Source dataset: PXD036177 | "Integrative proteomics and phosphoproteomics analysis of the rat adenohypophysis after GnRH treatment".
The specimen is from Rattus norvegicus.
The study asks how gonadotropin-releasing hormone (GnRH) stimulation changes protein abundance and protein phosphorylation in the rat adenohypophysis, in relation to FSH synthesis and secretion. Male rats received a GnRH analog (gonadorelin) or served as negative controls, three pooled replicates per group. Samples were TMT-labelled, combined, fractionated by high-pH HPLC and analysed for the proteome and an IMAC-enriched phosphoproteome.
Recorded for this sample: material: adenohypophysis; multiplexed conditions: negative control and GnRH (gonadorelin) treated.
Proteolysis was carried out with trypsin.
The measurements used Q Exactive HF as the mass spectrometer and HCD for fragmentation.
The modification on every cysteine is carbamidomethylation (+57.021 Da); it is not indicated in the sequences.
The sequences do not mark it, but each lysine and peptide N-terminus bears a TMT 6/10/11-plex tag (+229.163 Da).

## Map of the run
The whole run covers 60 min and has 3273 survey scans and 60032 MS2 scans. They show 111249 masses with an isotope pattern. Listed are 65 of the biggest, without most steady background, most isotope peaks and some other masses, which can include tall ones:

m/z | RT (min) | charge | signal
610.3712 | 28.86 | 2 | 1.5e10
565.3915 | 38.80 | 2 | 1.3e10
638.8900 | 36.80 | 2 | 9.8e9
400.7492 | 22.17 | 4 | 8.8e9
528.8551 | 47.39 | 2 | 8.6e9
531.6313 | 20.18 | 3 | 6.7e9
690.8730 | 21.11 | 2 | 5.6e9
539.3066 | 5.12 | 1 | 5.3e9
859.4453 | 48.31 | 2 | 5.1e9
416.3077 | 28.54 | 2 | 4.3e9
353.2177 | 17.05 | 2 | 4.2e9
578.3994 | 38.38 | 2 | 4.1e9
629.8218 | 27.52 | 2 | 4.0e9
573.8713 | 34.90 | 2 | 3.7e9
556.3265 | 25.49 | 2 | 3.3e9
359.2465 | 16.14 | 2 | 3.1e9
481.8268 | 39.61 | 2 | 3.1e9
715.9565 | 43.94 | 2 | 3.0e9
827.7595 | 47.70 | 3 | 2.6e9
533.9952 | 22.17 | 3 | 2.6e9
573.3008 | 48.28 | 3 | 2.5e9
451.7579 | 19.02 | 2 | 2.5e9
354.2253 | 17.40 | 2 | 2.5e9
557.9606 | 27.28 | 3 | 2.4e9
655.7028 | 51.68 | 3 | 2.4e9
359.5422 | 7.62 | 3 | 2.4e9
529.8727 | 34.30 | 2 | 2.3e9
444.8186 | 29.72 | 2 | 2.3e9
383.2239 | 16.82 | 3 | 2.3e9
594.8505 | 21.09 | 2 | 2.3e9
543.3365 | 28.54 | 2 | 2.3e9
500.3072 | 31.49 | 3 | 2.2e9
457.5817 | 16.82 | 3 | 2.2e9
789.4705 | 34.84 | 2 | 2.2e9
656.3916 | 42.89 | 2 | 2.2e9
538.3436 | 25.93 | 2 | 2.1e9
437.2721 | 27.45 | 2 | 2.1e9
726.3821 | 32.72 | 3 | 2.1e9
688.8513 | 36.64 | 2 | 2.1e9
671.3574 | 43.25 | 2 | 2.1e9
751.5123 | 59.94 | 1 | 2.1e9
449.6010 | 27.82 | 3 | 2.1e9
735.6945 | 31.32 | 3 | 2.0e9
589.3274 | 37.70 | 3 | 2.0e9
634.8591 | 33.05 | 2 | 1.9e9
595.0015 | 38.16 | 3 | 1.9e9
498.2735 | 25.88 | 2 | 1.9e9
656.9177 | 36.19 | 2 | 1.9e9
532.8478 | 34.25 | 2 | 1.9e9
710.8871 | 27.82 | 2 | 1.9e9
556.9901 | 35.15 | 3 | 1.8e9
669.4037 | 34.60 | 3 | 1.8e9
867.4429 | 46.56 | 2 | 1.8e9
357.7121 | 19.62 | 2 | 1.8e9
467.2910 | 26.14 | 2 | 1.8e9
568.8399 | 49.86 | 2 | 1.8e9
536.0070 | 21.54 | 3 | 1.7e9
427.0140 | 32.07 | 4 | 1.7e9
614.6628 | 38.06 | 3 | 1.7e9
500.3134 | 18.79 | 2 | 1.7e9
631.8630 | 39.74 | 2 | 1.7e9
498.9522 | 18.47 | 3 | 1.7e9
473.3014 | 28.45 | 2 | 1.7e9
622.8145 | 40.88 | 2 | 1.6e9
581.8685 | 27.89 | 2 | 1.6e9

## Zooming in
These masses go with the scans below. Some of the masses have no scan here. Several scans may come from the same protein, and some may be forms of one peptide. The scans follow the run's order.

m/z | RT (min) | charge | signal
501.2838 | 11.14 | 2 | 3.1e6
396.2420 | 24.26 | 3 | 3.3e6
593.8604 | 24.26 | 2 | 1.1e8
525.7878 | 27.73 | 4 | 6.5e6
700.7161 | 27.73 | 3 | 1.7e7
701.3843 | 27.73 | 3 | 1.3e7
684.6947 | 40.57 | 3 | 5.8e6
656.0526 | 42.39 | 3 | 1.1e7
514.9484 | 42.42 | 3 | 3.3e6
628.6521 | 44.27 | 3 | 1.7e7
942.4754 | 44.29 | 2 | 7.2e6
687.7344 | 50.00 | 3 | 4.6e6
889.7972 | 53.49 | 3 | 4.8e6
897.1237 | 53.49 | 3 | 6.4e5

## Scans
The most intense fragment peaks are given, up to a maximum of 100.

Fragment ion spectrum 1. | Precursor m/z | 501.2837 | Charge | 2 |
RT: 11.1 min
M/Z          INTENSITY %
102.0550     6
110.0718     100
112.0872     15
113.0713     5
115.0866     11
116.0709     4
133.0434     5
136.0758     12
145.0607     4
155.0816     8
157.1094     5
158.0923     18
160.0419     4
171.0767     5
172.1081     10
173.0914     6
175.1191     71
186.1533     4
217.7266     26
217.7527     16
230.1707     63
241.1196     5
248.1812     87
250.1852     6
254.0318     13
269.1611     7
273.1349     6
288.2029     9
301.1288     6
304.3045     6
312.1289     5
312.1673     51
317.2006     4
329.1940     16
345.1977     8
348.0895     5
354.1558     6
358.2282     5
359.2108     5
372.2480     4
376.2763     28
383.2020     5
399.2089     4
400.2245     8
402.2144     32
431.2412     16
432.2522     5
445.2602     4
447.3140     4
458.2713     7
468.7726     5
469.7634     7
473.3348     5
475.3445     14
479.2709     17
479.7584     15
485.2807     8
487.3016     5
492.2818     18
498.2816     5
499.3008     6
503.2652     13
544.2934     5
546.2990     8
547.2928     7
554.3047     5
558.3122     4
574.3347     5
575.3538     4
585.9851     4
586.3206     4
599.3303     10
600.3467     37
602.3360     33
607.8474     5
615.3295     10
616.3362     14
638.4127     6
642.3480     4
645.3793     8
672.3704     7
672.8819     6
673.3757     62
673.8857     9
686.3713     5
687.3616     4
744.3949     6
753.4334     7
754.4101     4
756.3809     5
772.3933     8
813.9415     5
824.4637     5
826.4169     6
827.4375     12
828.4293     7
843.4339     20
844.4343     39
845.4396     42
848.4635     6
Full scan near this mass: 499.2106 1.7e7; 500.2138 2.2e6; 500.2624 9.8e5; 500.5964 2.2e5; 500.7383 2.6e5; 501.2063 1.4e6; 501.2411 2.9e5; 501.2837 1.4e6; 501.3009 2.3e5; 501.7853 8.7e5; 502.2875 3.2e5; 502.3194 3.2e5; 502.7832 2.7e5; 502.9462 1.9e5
Proposed sequence: GDTVAPGR
Estimated probability: 0.95
Could also be: none
Fragment ions:
112.0872  imm R-NH3
157.1094  y1-H2O
158.0923  y1-NH3
175.1191  y1
230.1707  whole tag
312.1673  y3-NH3
329.1940  y3
383.2020  y4-NH3
400.2245  y4
402.2144  b2
492.2818  p-H2O++
499.3008  y5
503.2652  b3
600.3467  y6
602.3360  b4
645.3793  a5
673.3757  b5
827.4375  b7

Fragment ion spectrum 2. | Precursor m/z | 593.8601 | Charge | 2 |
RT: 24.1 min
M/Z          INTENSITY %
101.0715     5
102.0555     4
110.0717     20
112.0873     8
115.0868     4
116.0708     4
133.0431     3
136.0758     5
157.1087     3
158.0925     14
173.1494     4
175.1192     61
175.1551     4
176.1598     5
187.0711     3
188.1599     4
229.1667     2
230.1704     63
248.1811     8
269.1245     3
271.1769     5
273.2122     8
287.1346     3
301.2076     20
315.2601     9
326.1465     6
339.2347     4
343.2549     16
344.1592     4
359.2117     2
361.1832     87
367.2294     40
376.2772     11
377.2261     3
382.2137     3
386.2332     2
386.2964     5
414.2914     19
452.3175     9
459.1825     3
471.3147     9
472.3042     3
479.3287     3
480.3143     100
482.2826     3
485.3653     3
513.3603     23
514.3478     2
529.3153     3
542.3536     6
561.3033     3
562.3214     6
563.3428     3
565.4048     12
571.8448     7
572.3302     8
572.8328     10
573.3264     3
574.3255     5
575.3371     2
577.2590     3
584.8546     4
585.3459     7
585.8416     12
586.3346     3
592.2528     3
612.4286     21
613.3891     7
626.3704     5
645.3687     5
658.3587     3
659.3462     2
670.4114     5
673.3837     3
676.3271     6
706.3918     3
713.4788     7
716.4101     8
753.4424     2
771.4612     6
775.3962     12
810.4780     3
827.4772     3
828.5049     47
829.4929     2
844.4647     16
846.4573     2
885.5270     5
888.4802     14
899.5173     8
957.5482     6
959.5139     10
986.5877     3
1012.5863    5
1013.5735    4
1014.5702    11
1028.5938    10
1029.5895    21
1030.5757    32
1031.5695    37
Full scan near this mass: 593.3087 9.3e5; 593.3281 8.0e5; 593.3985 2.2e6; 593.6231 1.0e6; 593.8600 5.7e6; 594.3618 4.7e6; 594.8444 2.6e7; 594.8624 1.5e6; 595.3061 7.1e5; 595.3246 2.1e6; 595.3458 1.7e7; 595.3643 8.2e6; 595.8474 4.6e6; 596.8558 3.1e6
Proposed sequence: LQAAGTQLR
Estimated probability: 0.99
Could also be: none
Fragment ions:
101.0715  imm Q
112.0873  imm R-NH3
157.1087  y1-H2O
158.0925  y1-NH3
175.1192  y1
230.1704  whole tag
271.1769  y2-NH3
315.2601  a1
343.2549  b1
471.3147  b2
542.3536  b3
574.3255  y5
584.8546  p-H2O++
585.3459  p-NH3++
613.3891  b4
645.3687  y6
670.4114  b5
716.4101  y7
753.4424  b6-H2O
771.4612  b6
844.4647  y8
899.5173  b7
Another precursor seems to contribute: AIVVTDGER, charge 2, m/z 594.84; its peaks: y3 361.1832, b2 414.2914, b3 513.3603, y5 577.2590, b4 612.4286, y6 676.3271, b5 713.4788, y7 775.3962, b6 828.5049, b7 885.5270, y8 888.4802, b8 1014.5702

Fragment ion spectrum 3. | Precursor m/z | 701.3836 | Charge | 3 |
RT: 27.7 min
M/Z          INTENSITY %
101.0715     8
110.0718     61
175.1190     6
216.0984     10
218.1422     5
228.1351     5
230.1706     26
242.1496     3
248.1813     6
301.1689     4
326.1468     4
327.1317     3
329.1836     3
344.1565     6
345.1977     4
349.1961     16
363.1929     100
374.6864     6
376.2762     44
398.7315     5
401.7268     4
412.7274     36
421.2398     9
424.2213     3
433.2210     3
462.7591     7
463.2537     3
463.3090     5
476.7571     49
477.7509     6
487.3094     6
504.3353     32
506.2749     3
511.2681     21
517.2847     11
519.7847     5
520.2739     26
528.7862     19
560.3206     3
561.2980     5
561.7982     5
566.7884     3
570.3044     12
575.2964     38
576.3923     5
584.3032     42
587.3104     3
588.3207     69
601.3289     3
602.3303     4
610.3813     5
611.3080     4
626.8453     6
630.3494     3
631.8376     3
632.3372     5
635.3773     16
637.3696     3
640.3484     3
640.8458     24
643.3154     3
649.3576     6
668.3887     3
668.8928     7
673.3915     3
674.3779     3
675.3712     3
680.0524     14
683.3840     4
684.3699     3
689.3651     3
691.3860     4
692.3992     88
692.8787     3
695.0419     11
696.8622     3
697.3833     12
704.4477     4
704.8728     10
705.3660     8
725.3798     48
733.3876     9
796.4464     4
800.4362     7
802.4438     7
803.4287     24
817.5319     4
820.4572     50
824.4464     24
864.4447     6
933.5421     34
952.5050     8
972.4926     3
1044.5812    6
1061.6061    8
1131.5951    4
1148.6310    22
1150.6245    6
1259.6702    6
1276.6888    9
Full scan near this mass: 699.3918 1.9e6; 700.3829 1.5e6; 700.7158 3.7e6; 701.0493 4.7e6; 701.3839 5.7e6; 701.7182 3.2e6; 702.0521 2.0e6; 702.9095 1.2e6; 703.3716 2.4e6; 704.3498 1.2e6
Proposed sequence: DTAAHVQSQLQGMQK as its M+2 isotope
Estimated probability: 0.99
Could also be: none
Fragment ions:
101.0715  imm Q
110.0718  imm H
216.0984  int. QS
228.1351  int. VQ
230.1706  whole tag
242.1496  int. QL
326.1468  int. QSQ-H2O
329.1836  int. SQL
344.1565  int. QSQ
345.1977  b1
363.1929  b5++
376.2762  y1
412.7274  b6++
476.7571  b7++
487.3094  y2-NH3
504.3353  y2
511.2681  b8-H2O++
517.2847  b3
520.2739  b8++
570.3044  b4-H2O
575.2964  b9-H2O++
584.3032  b9++
588.3207  b4
631.8376  b10-H2O++
632.3372  b10-NH3++
635.3773  y3
640.8458  b10++
675.3712  y4-NH3
692.3992  y4
695.0419  p-NH3+++
697.3833  a5
704.8728  b11++
725.3798  b5
733.3876  b12++
803.4287  y5-NH3
820.4572  y5
824.4464  b6
933.5421  y6
952.5050  b7
1044.5812  y7-NH3
1061.6061  y7
1148.6310  y8
1259.6702  y9-NH3
1276.6888  y9

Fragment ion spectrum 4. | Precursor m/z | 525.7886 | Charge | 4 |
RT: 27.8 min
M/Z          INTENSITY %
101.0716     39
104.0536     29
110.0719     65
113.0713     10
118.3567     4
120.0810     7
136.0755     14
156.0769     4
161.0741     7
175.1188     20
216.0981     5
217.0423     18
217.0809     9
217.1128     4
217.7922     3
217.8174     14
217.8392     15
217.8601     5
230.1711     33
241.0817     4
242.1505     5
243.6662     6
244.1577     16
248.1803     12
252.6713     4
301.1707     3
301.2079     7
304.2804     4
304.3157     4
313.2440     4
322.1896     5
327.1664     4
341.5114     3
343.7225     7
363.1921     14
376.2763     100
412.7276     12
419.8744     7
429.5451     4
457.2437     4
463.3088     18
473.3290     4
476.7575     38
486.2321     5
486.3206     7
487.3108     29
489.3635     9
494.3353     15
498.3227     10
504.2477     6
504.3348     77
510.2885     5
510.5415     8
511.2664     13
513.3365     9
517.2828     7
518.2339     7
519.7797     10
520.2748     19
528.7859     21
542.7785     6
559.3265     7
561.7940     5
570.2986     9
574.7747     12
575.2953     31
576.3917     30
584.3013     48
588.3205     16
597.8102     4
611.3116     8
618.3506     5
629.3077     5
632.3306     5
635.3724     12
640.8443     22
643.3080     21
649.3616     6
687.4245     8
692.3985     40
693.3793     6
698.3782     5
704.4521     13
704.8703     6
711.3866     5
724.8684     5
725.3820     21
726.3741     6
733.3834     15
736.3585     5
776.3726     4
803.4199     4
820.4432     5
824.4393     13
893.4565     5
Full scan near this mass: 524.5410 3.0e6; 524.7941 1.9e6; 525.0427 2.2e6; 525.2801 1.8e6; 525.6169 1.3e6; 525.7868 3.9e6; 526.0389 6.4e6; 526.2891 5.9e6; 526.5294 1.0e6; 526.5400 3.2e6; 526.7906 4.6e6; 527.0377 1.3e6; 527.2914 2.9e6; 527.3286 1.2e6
Proposed sequence: DTAAHVQSQLQGMQK
Estimated probability: 0.99
Could also be: none
Fragment ions:
101.0716  imm Q
104.0536  imm M
110.0719  imm H
216.0981  int. QS
230.1711  whole tag
242.1505  int. QL
244.1577  y2-NH3++
252.6713  y2++
363.1921  b5++
376.2763  y1
412.7276  b6++
457.2437  int. QSQL
476.7575  b7++
486.3206  y2-H2O
487.3108  y2-NH3
504.3348  y2
511.2664  b8-H2O++
517.2828  b3
520.2748  b8++
575.2953  b9-H2O++
584.3013  b9++
588.3205  b4
618.3506  y3-NH3
632.3306  b10-NH3++
635.3724  y3
640.8443  b10++
692.3985  y4
704.8703  b11++
724.8684  b12-NH3++
725.3820  b5
733.3834  b12++
824.4393  b6

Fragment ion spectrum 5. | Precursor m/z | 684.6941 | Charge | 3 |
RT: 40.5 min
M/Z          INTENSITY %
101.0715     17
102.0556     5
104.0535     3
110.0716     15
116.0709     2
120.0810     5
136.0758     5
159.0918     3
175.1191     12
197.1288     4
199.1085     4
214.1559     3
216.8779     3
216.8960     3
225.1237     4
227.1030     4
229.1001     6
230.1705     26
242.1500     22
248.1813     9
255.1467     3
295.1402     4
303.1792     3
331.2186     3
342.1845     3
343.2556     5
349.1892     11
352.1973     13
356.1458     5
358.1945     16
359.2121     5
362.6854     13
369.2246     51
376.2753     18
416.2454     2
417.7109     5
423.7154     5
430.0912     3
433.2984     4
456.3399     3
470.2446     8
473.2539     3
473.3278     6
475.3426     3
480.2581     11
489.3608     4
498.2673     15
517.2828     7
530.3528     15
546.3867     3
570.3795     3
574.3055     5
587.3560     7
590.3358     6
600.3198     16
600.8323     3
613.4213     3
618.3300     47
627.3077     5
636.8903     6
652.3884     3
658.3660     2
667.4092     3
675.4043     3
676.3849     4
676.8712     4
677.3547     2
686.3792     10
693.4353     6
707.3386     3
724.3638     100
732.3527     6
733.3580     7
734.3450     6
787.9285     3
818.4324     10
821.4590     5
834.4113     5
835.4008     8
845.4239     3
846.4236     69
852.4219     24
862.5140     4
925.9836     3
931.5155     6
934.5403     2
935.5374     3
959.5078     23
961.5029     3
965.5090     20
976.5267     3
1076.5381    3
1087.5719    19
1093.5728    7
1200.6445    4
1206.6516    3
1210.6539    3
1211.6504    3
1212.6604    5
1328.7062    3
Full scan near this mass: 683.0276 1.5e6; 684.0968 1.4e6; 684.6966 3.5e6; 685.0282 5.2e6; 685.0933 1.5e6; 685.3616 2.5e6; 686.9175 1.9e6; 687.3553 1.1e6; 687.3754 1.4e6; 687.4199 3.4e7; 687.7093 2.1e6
Proposed sequence: EGTTPMLQLQPEEPPR
Estimated probability: 0.99
Could also be: none
Fragment ions:
101.0715  imm Q
102.0556  imm E
104.0535  imm M
175.1191  y1
199.1085  int. TP
214.1559  int. LQ-CO
227.1030  int. PE
229.1001  int. PM
230.1705  whole tag
242.1500  int. LQ
255.1467  y2-NH3
331.2186  a1
342.1845  int. PML
352.1973  y3-NH3
356.1458  int. PEE
359.2121  b1
362.6854  y6++
369.2246  y3
417.7109  y7-H2O++
470.2446  int. PMLQ
480.2581  y4-H2O
498.2673  y4
517.2828  b3
590.3358  a4
600.3198  b4-H2O
618.3300  b4
627.3077  y5
707.3386  y6-NH3
724.3638  y6
818.4324  a6
834.4113  y7-H2O
835.4008  y7-NH3
846.4236  b6
852.4219  y7
931.5155  a7
959.5078  b7
965.5090  y8
1076.5381  y9-NH3
1087.5719  b8
1093.5728  y9
1200.6445  b9
1206.6516  y10
1328.7062  b10

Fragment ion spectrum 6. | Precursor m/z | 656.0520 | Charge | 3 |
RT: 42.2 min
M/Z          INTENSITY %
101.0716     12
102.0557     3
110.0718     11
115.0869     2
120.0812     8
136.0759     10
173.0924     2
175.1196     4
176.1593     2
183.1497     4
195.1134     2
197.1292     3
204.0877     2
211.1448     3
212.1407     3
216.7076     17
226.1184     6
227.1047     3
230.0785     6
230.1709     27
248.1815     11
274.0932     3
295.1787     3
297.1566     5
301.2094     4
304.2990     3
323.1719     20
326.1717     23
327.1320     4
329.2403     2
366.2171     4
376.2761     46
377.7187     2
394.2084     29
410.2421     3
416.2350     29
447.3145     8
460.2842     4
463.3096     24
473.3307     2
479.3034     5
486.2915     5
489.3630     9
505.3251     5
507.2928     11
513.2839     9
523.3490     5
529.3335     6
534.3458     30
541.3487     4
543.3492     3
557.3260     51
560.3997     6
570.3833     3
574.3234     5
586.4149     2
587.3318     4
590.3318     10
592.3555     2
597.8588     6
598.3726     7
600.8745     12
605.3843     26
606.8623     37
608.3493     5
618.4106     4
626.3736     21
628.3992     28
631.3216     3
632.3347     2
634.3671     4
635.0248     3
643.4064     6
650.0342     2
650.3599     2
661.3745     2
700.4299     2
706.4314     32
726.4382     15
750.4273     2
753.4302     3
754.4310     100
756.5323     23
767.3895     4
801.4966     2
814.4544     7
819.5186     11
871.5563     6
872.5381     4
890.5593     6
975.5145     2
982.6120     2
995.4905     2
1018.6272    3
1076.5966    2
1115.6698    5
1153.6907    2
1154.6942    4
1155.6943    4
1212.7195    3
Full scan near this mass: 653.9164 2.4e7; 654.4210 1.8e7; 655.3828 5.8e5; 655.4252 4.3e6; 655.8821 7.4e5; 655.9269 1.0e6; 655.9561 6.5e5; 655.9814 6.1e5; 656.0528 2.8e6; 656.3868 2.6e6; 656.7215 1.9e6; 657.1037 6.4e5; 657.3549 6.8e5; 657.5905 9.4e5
Proposed sequence: ADPLQPPQALTAASK
Estimated probability: 0.99
Could also be: none
Fragment ions:
101.0716  imm Q
173.0924  int. TA
183.1497  int. PL-CO
195.1134  int. PP
211.1448  int. PL
226.1184  int. QP
230.1709  whole tag
297.1566  int. PQA
301.2094  b1
323.1719  int. QPP
326.1717  int. DPL
376.2761  y1
394.2084  int. PPQA
410.2421  int. PQAL
416.2350  b2
463.3096  y2
507.2928  int. PPQAL
513.2839  b3
534.3458  y3
597.8588  y10-H2O++
605.3843  y4
606.8623  y10++
626.3736  b4
706.4314  y5
726.4382  a5
754.4310  b5
801.4966  y6-H2O
819.5186  y6
872.5381  y7-H2O
890.5593  y7
1076.5966  b8
1115.6698  y9
1212.7195  y10

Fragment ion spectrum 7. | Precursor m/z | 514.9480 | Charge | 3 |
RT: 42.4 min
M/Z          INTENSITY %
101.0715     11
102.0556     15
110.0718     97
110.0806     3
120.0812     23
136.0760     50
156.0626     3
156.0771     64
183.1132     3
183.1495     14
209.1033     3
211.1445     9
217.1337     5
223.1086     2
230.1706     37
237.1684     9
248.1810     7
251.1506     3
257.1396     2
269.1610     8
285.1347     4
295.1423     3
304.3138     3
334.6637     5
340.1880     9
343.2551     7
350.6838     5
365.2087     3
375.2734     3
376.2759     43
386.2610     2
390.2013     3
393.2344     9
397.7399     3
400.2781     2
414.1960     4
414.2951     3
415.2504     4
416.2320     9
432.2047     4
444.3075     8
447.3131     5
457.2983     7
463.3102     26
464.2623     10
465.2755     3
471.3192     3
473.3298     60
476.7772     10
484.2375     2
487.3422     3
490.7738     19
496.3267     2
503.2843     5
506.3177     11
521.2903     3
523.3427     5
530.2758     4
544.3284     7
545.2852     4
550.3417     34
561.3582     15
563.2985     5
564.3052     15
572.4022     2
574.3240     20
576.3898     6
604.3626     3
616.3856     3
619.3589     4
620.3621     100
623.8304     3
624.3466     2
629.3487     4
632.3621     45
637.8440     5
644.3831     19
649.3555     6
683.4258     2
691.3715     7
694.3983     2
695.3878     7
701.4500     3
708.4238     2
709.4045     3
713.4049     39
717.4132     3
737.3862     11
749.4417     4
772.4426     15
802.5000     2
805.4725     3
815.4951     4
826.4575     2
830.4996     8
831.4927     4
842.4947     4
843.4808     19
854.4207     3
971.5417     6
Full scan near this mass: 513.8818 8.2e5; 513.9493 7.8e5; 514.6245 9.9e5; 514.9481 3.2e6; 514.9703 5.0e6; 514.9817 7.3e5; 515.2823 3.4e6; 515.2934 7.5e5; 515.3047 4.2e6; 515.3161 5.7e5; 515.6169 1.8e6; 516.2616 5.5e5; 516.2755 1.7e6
Proposed sequence: LTAEQAHFFLH
Estimated probability: 0.99
Could also be: none
Fragment ions:
101.0715  imm Q
102.0556  imm E
110.0718  imm H
120.0812  imm F
156.0771  y1
230.1706  whole tag
251.1506  y2-H2O
269.1610  y2
343.2551  b1
350.6838  y5++
416.2320  y3
432.2047  int. HFF
444.3075  b2
487.3422  a3
490.7738  b7++
545.2852  y4-H2O
563.2985  y4
564.3052  b8++
616.3856  a4
637.8440  b9++
644.3831  b4
772.4426  b5
826.4575  b6-NH3
843.4808  b6

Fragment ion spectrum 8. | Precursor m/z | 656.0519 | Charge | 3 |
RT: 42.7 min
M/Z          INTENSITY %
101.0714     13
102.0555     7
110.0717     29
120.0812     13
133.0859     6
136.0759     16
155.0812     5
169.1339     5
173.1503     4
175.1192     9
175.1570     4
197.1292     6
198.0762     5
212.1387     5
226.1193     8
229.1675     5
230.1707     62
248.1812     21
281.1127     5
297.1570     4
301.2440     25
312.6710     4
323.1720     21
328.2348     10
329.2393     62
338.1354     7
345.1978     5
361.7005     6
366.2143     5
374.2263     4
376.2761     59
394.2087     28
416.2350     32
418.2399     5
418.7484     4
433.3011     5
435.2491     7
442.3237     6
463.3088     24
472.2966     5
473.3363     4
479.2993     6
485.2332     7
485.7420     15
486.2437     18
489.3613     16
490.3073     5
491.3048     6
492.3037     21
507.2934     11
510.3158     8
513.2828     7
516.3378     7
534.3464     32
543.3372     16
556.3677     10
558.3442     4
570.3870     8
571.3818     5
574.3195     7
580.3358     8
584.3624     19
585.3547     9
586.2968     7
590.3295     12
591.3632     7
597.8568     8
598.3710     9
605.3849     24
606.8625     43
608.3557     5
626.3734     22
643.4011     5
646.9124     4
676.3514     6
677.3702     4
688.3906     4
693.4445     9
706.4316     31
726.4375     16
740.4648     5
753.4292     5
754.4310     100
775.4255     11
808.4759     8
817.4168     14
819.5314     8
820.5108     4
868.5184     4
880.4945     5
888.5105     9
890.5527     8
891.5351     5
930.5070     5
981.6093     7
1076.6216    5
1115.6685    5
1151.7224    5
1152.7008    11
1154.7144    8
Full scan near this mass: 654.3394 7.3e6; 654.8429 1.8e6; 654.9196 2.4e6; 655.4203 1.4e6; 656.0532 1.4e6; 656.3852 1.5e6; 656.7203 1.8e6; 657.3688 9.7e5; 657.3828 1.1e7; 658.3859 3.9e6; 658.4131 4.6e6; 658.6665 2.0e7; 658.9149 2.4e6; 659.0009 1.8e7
The same precursor as scan 6. Recurring here: that scan's y1, y2, y3, y4, y5, y7, y9 and y10++.
Proposed sequence: ADPLQPPQALTAASK
Estimated probability: 0.99
Could also be: none
Fragment ions:
101.0714  imm Q
230.1707  whole tag
297.1570  int. PQA
323.1720  int. QPP
376.2761  y1
394.2087  int. PPQA
416.2350  b2
463.3088  y2
507.2934  int. PPQAL
513.2828  b3
516.3378  y3-H2O
534.3464  y3
597.8568  y10-H2O++
605.3849  y4
606.8625  y10++
608.3557  b4-H2O
626.3734  b4
706.4316  y5
726.4375  a5
754.4310  b5
890.5527  y7
1115.6685  y9

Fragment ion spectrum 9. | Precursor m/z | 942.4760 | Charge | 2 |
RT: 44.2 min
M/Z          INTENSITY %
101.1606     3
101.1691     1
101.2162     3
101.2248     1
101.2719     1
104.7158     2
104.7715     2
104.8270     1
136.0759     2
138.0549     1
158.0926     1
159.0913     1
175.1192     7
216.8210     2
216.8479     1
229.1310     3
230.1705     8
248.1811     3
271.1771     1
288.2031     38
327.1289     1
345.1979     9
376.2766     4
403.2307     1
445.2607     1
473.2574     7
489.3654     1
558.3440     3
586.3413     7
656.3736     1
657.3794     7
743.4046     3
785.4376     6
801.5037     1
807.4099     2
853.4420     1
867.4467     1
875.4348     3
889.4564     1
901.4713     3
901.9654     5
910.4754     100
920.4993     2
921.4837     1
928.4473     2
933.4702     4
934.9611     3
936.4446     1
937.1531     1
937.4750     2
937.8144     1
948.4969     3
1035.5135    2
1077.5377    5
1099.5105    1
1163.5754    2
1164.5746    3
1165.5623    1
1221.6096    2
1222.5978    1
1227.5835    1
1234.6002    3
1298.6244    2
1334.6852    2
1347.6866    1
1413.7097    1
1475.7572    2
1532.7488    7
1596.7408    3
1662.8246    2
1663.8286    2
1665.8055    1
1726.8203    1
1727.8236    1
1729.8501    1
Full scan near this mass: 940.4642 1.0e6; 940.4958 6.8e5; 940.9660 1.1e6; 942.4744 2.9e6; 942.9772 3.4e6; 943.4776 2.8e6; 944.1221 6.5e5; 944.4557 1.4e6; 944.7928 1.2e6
Proposed sequence: DQLAQYESGLM(+15.99)DLR
Estimated probability: 0.99
Could also be: none
Fragment ions:
136.0759  imm Y
158.0926  y1-NH3
175.1192  y1
230.1705  whole tag
271.1771  y2-NH3
288.2031  y2
345.1979  b1
403.2307  y3
445.2607  a2
473.2574  b2
558.3440  a3
586.3413  b3
656.3736  y6-CH4SO
657.3794  b4
743.4046  y7-CH4SO
785.4376  b5
807.4099  y7
910.4754  p-CH4SO++
933.4702  p-H2O++
936.4446  y8
948.4969  b6
1035.5135  y9-CH4SO
1077.5377  b7
1099.5105  y9
1163.5754  y10-CH4SO
1164.5746  b8
1221.6096  b9
1227.5835  y10
1298.6244  y11
1334.6852  b10
1347.6866  y12-CH4SO
1475.7572  y13-CH4SO
1532.7488  b12-CH4SO
1596.7408  b12

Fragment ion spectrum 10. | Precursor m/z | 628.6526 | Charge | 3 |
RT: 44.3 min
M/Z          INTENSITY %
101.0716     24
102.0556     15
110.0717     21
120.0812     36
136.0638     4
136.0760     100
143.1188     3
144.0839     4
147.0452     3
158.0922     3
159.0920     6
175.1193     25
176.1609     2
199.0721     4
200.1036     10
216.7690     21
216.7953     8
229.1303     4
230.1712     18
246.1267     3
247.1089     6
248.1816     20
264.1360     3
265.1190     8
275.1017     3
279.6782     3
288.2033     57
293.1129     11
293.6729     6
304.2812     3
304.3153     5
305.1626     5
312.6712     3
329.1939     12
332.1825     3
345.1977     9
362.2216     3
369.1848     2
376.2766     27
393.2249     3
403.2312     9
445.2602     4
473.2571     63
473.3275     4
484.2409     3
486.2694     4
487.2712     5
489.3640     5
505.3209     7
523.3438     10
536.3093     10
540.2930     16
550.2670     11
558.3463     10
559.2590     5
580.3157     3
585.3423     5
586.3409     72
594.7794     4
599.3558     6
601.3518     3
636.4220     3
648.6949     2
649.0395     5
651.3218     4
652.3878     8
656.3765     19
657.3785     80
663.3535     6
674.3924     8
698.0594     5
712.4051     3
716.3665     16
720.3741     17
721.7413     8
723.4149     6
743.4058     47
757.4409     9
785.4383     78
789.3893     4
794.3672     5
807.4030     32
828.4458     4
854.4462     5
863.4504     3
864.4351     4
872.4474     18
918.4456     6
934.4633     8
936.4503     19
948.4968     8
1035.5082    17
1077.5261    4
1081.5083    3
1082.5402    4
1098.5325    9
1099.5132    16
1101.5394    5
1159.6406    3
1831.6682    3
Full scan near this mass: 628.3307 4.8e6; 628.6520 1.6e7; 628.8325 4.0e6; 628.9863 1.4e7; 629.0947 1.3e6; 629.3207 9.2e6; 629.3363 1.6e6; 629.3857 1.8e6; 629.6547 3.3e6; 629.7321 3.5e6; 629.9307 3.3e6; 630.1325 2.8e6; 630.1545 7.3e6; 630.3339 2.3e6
The same neutral mass as scan 9, in a different charge state and at about the same time. Recurring here: scan 9's b5, b6, y1, y2, y3, y7, y8 and y9.
Proposed sequence: DQLAQYESGLM(+15.99)DLR
Estimated probability: 0.99
Could also be: none
Fragment ions:
101.0716  imm Q
102.0556  imm E
136.0760  imm Y
158.0922  y1-NH3
175.1193  y1
200.1036  int. AQ
230.1712  whole tag
265.1190  int. YE-CO
275.1017  int. YE-H2O
288.2033  y2
293.1129  int. YE
332.1825  y5++
345.1977  b1
403.2312  y3
445.2602  a2
473.2571  b2
486.2694  y4-CH4SO
550.2670  y4
558.3463  a3
586.3409  b3
599.3558  y5-CH4SO
656.3765  y6-CH4SO
657.3785  b4
663.3535  y5
720.3741  y6
743.4058  y7-CH4SO
757.4409  a5
785.4383  b5
789.3893  y7-H2O
807.4030  y7
872.4474  y8-CH4SO
918.4456  y8-H2O
936.4503  y8
948.4968  b6
1035.5082  y9-CH4SO
1081.5083  y9-H2O
1099.5132  y9

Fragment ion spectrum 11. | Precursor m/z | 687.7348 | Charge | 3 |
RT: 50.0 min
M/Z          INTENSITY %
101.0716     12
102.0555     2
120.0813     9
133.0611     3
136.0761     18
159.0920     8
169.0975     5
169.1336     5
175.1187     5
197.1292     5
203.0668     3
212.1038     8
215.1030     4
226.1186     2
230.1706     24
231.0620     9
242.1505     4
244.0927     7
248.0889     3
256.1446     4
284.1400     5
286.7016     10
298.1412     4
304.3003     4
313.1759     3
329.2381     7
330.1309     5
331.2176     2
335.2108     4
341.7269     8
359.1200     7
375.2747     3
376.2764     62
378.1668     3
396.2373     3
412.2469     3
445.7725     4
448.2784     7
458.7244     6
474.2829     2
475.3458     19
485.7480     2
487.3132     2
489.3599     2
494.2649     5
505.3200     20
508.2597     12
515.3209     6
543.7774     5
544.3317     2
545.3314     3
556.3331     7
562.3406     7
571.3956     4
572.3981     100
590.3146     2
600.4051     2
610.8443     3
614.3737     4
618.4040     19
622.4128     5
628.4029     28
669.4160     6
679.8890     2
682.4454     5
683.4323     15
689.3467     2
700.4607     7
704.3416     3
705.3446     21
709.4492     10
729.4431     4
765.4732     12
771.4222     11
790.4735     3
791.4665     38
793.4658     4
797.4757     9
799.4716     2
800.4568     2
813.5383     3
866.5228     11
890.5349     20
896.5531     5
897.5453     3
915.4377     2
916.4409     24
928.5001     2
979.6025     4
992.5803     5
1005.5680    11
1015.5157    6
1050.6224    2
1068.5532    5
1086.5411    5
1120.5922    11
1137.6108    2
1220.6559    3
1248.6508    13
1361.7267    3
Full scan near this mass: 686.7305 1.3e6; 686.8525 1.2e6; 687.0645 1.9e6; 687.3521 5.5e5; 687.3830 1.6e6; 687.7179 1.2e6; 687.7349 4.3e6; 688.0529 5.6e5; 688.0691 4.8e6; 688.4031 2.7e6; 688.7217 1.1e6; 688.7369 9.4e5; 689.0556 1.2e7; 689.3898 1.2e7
Proposed sequence: VWLYVDDQLQPVK
Estimated probability: 0.99
Could also be: none
Fragment ions:
101.0716  imm Q
136.0761  imm Y
159.0920  imm W
169.1336  int. PV-CO
197.1292  int. PV
203.0668  int. DD-CO
215.1030  int. VD
226.1186  int. QP
230.1706  whole tag
231.0620  int. DD
242.1505  int. QL
244.0927  int. DQ
286.7016  y3++
329.2381  b1
330.1309  int. VDD
359.1200  int. DDQ
376.2764  y1
378.1668  int. YVD
475.3458  y2
515.3209  b2
572.3981  y3
600.4051  a3
628.4029  b3
682.4454  y4-H2O
683.4323  y4-NH3
700.4607  y4
791.4665  b4
813.5383  y5
890.5349  b5
1005.5680  b6
1120.5922  b7
1220.6559  a8
1248.6508  b8
1361.7267  b9

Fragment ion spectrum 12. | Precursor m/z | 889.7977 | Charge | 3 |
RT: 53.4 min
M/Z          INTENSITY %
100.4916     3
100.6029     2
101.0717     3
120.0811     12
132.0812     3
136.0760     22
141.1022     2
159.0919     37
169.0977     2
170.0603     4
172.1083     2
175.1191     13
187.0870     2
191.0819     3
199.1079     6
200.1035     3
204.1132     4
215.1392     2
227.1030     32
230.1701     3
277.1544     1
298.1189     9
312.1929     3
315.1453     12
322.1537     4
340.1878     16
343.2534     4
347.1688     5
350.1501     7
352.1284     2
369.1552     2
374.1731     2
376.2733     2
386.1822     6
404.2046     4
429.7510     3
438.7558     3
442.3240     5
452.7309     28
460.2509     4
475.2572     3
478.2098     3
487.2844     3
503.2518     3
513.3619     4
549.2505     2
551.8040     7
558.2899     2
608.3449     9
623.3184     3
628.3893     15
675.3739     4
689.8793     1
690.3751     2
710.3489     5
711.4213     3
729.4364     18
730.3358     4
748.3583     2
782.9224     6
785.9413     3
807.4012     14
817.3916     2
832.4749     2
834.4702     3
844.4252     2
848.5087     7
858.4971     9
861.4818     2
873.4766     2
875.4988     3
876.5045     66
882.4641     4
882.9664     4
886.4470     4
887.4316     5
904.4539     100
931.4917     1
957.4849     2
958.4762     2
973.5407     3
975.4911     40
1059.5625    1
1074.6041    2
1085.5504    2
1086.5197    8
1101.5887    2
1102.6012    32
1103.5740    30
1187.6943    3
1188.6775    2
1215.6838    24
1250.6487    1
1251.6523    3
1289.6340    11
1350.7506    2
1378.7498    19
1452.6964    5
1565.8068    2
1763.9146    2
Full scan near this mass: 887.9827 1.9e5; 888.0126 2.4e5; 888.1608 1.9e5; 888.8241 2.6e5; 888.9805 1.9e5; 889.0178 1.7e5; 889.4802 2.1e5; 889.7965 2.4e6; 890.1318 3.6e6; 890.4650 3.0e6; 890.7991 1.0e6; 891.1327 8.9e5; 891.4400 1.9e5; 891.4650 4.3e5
Proposed sequence: LVADTFPELYWQAPPSYLGDR
Estimated probability: 0.99
Could also be: none
Fragment ions:
101.0717  imm Q
120.0811  imm F
136.0760  imm Y
141.1022  int. AP-CO
159.0919  imm W
169.0977  int. AP
172.1083  int. QA-CO
175.1191  y1
199.1079  int. PE-CO
200.1035  int. QA
227.1030  int. PE
230.1701  whole tag
277.1544  int. LY
315.1453  int. WQ
322.1537  int. YW-CO
340.1878  int. PEL
343.2534  b1
347.1688  y3
350.1501  int. YW
374.1731  int. FPE
386.1822  int. WQA
404.2046  y7++
442.3240  b2
452.7309  y8++
460.2509  y4
478.2098  int. YWQ
503.2518  int. PELY
513.3619  b3
549.2505  int. YWQA
558.2899  int. PPSYL
623.3184  y5
628.3893  b4
710.3489  y6
711.4213  b5-H2O
729.4364  b5
807.4012  y7
817.3916  int. PELYWQ
848.5087  a6
858.4971  b6-H2O
876.5045  b6
886.4470  y8-H2O
887.4316  y8-NH3
904.4539  y8
957.4849  y9-H2O
975.4911  y9
1074.6041  a8
1085.5504  y10-H2O
1086.5197  y10-NH3
1102.6012  b8
1187.6943  a9
1215.6838  b9
1289.6340  y11
1350.7506  a10
1378.7498  b10
1452.6964  y12
1763.9146  b13

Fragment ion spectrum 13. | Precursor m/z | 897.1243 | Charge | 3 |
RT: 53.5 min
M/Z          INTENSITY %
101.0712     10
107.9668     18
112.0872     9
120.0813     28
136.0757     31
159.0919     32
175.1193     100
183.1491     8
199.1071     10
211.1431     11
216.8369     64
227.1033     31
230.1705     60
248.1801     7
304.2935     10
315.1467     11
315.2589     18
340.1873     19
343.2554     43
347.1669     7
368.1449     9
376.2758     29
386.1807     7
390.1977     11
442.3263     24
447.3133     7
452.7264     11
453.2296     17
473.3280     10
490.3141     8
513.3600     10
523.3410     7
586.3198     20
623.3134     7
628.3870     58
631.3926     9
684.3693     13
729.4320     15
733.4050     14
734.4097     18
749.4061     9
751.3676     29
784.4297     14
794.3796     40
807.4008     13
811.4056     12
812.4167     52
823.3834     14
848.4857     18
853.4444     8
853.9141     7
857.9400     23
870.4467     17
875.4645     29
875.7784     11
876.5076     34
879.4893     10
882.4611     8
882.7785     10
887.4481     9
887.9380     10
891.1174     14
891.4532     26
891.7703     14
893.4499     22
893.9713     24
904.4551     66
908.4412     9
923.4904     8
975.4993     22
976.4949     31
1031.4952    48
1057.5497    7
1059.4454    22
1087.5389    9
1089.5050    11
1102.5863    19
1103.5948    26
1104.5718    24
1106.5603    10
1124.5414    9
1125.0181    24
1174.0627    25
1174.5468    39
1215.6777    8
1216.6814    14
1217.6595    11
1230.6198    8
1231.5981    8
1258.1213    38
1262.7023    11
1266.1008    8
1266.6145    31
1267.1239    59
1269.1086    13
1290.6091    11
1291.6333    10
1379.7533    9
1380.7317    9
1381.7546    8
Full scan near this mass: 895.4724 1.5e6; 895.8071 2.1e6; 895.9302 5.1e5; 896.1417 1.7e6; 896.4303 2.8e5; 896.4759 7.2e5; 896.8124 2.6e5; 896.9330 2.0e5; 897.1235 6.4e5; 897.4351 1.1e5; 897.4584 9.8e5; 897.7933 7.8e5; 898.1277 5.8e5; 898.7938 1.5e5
Proposed sequence: no reliable match

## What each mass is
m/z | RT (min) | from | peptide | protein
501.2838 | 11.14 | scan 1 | GDTVAPGR | Lama5
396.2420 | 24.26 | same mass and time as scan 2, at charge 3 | LQAAGTQLR | Lama5
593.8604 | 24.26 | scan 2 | LQAAGTQLR | Lama5
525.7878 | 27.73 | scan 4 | DTAAHVQSQLQGMQK | Lama5
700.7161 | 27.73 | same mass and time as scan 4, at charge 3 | DTAAHVQSQLQGMQK | Lama5
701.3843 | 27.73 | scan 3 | DTAAHVQSQLQGMQK as its M+2 isotope | Lama5
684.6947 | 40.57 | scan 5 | EGTTPMLQLQPEEPPR | Lama5
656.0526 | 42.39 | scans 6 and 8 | ADPLQPPQALTAASK | Lama5
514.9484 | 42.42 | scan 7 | LTAEQAHFFLH | Lama5
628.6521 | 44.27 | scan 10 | DQLAQYESGLM(+15.99)DLR | Lama5
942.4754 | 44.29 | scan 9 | DQLAQYESGLM(+15.99)DLR | Lama5
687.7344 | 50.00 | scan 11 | VWLYVDDQLQPVK | Lama5
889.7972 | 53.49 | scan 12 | LVADTFPELYWQAPPSYLGDR | Lama5
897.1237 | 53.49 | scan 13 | unknown | -

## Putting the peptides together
- Scans 1, 2, 3, 4, 5, 6, 7, 8, 9, 10, 11 and 12: 9 peptides of Laminin subunit alpha-5 (Lama5, F1MAN8). These scans cover residues 1179-1189, 1684-1704, 2370-2383, 2588-2596, 2639-2653, 2856-2863, 3011-3025, 3213-3225 and 3228-3243 of its 3713 residues.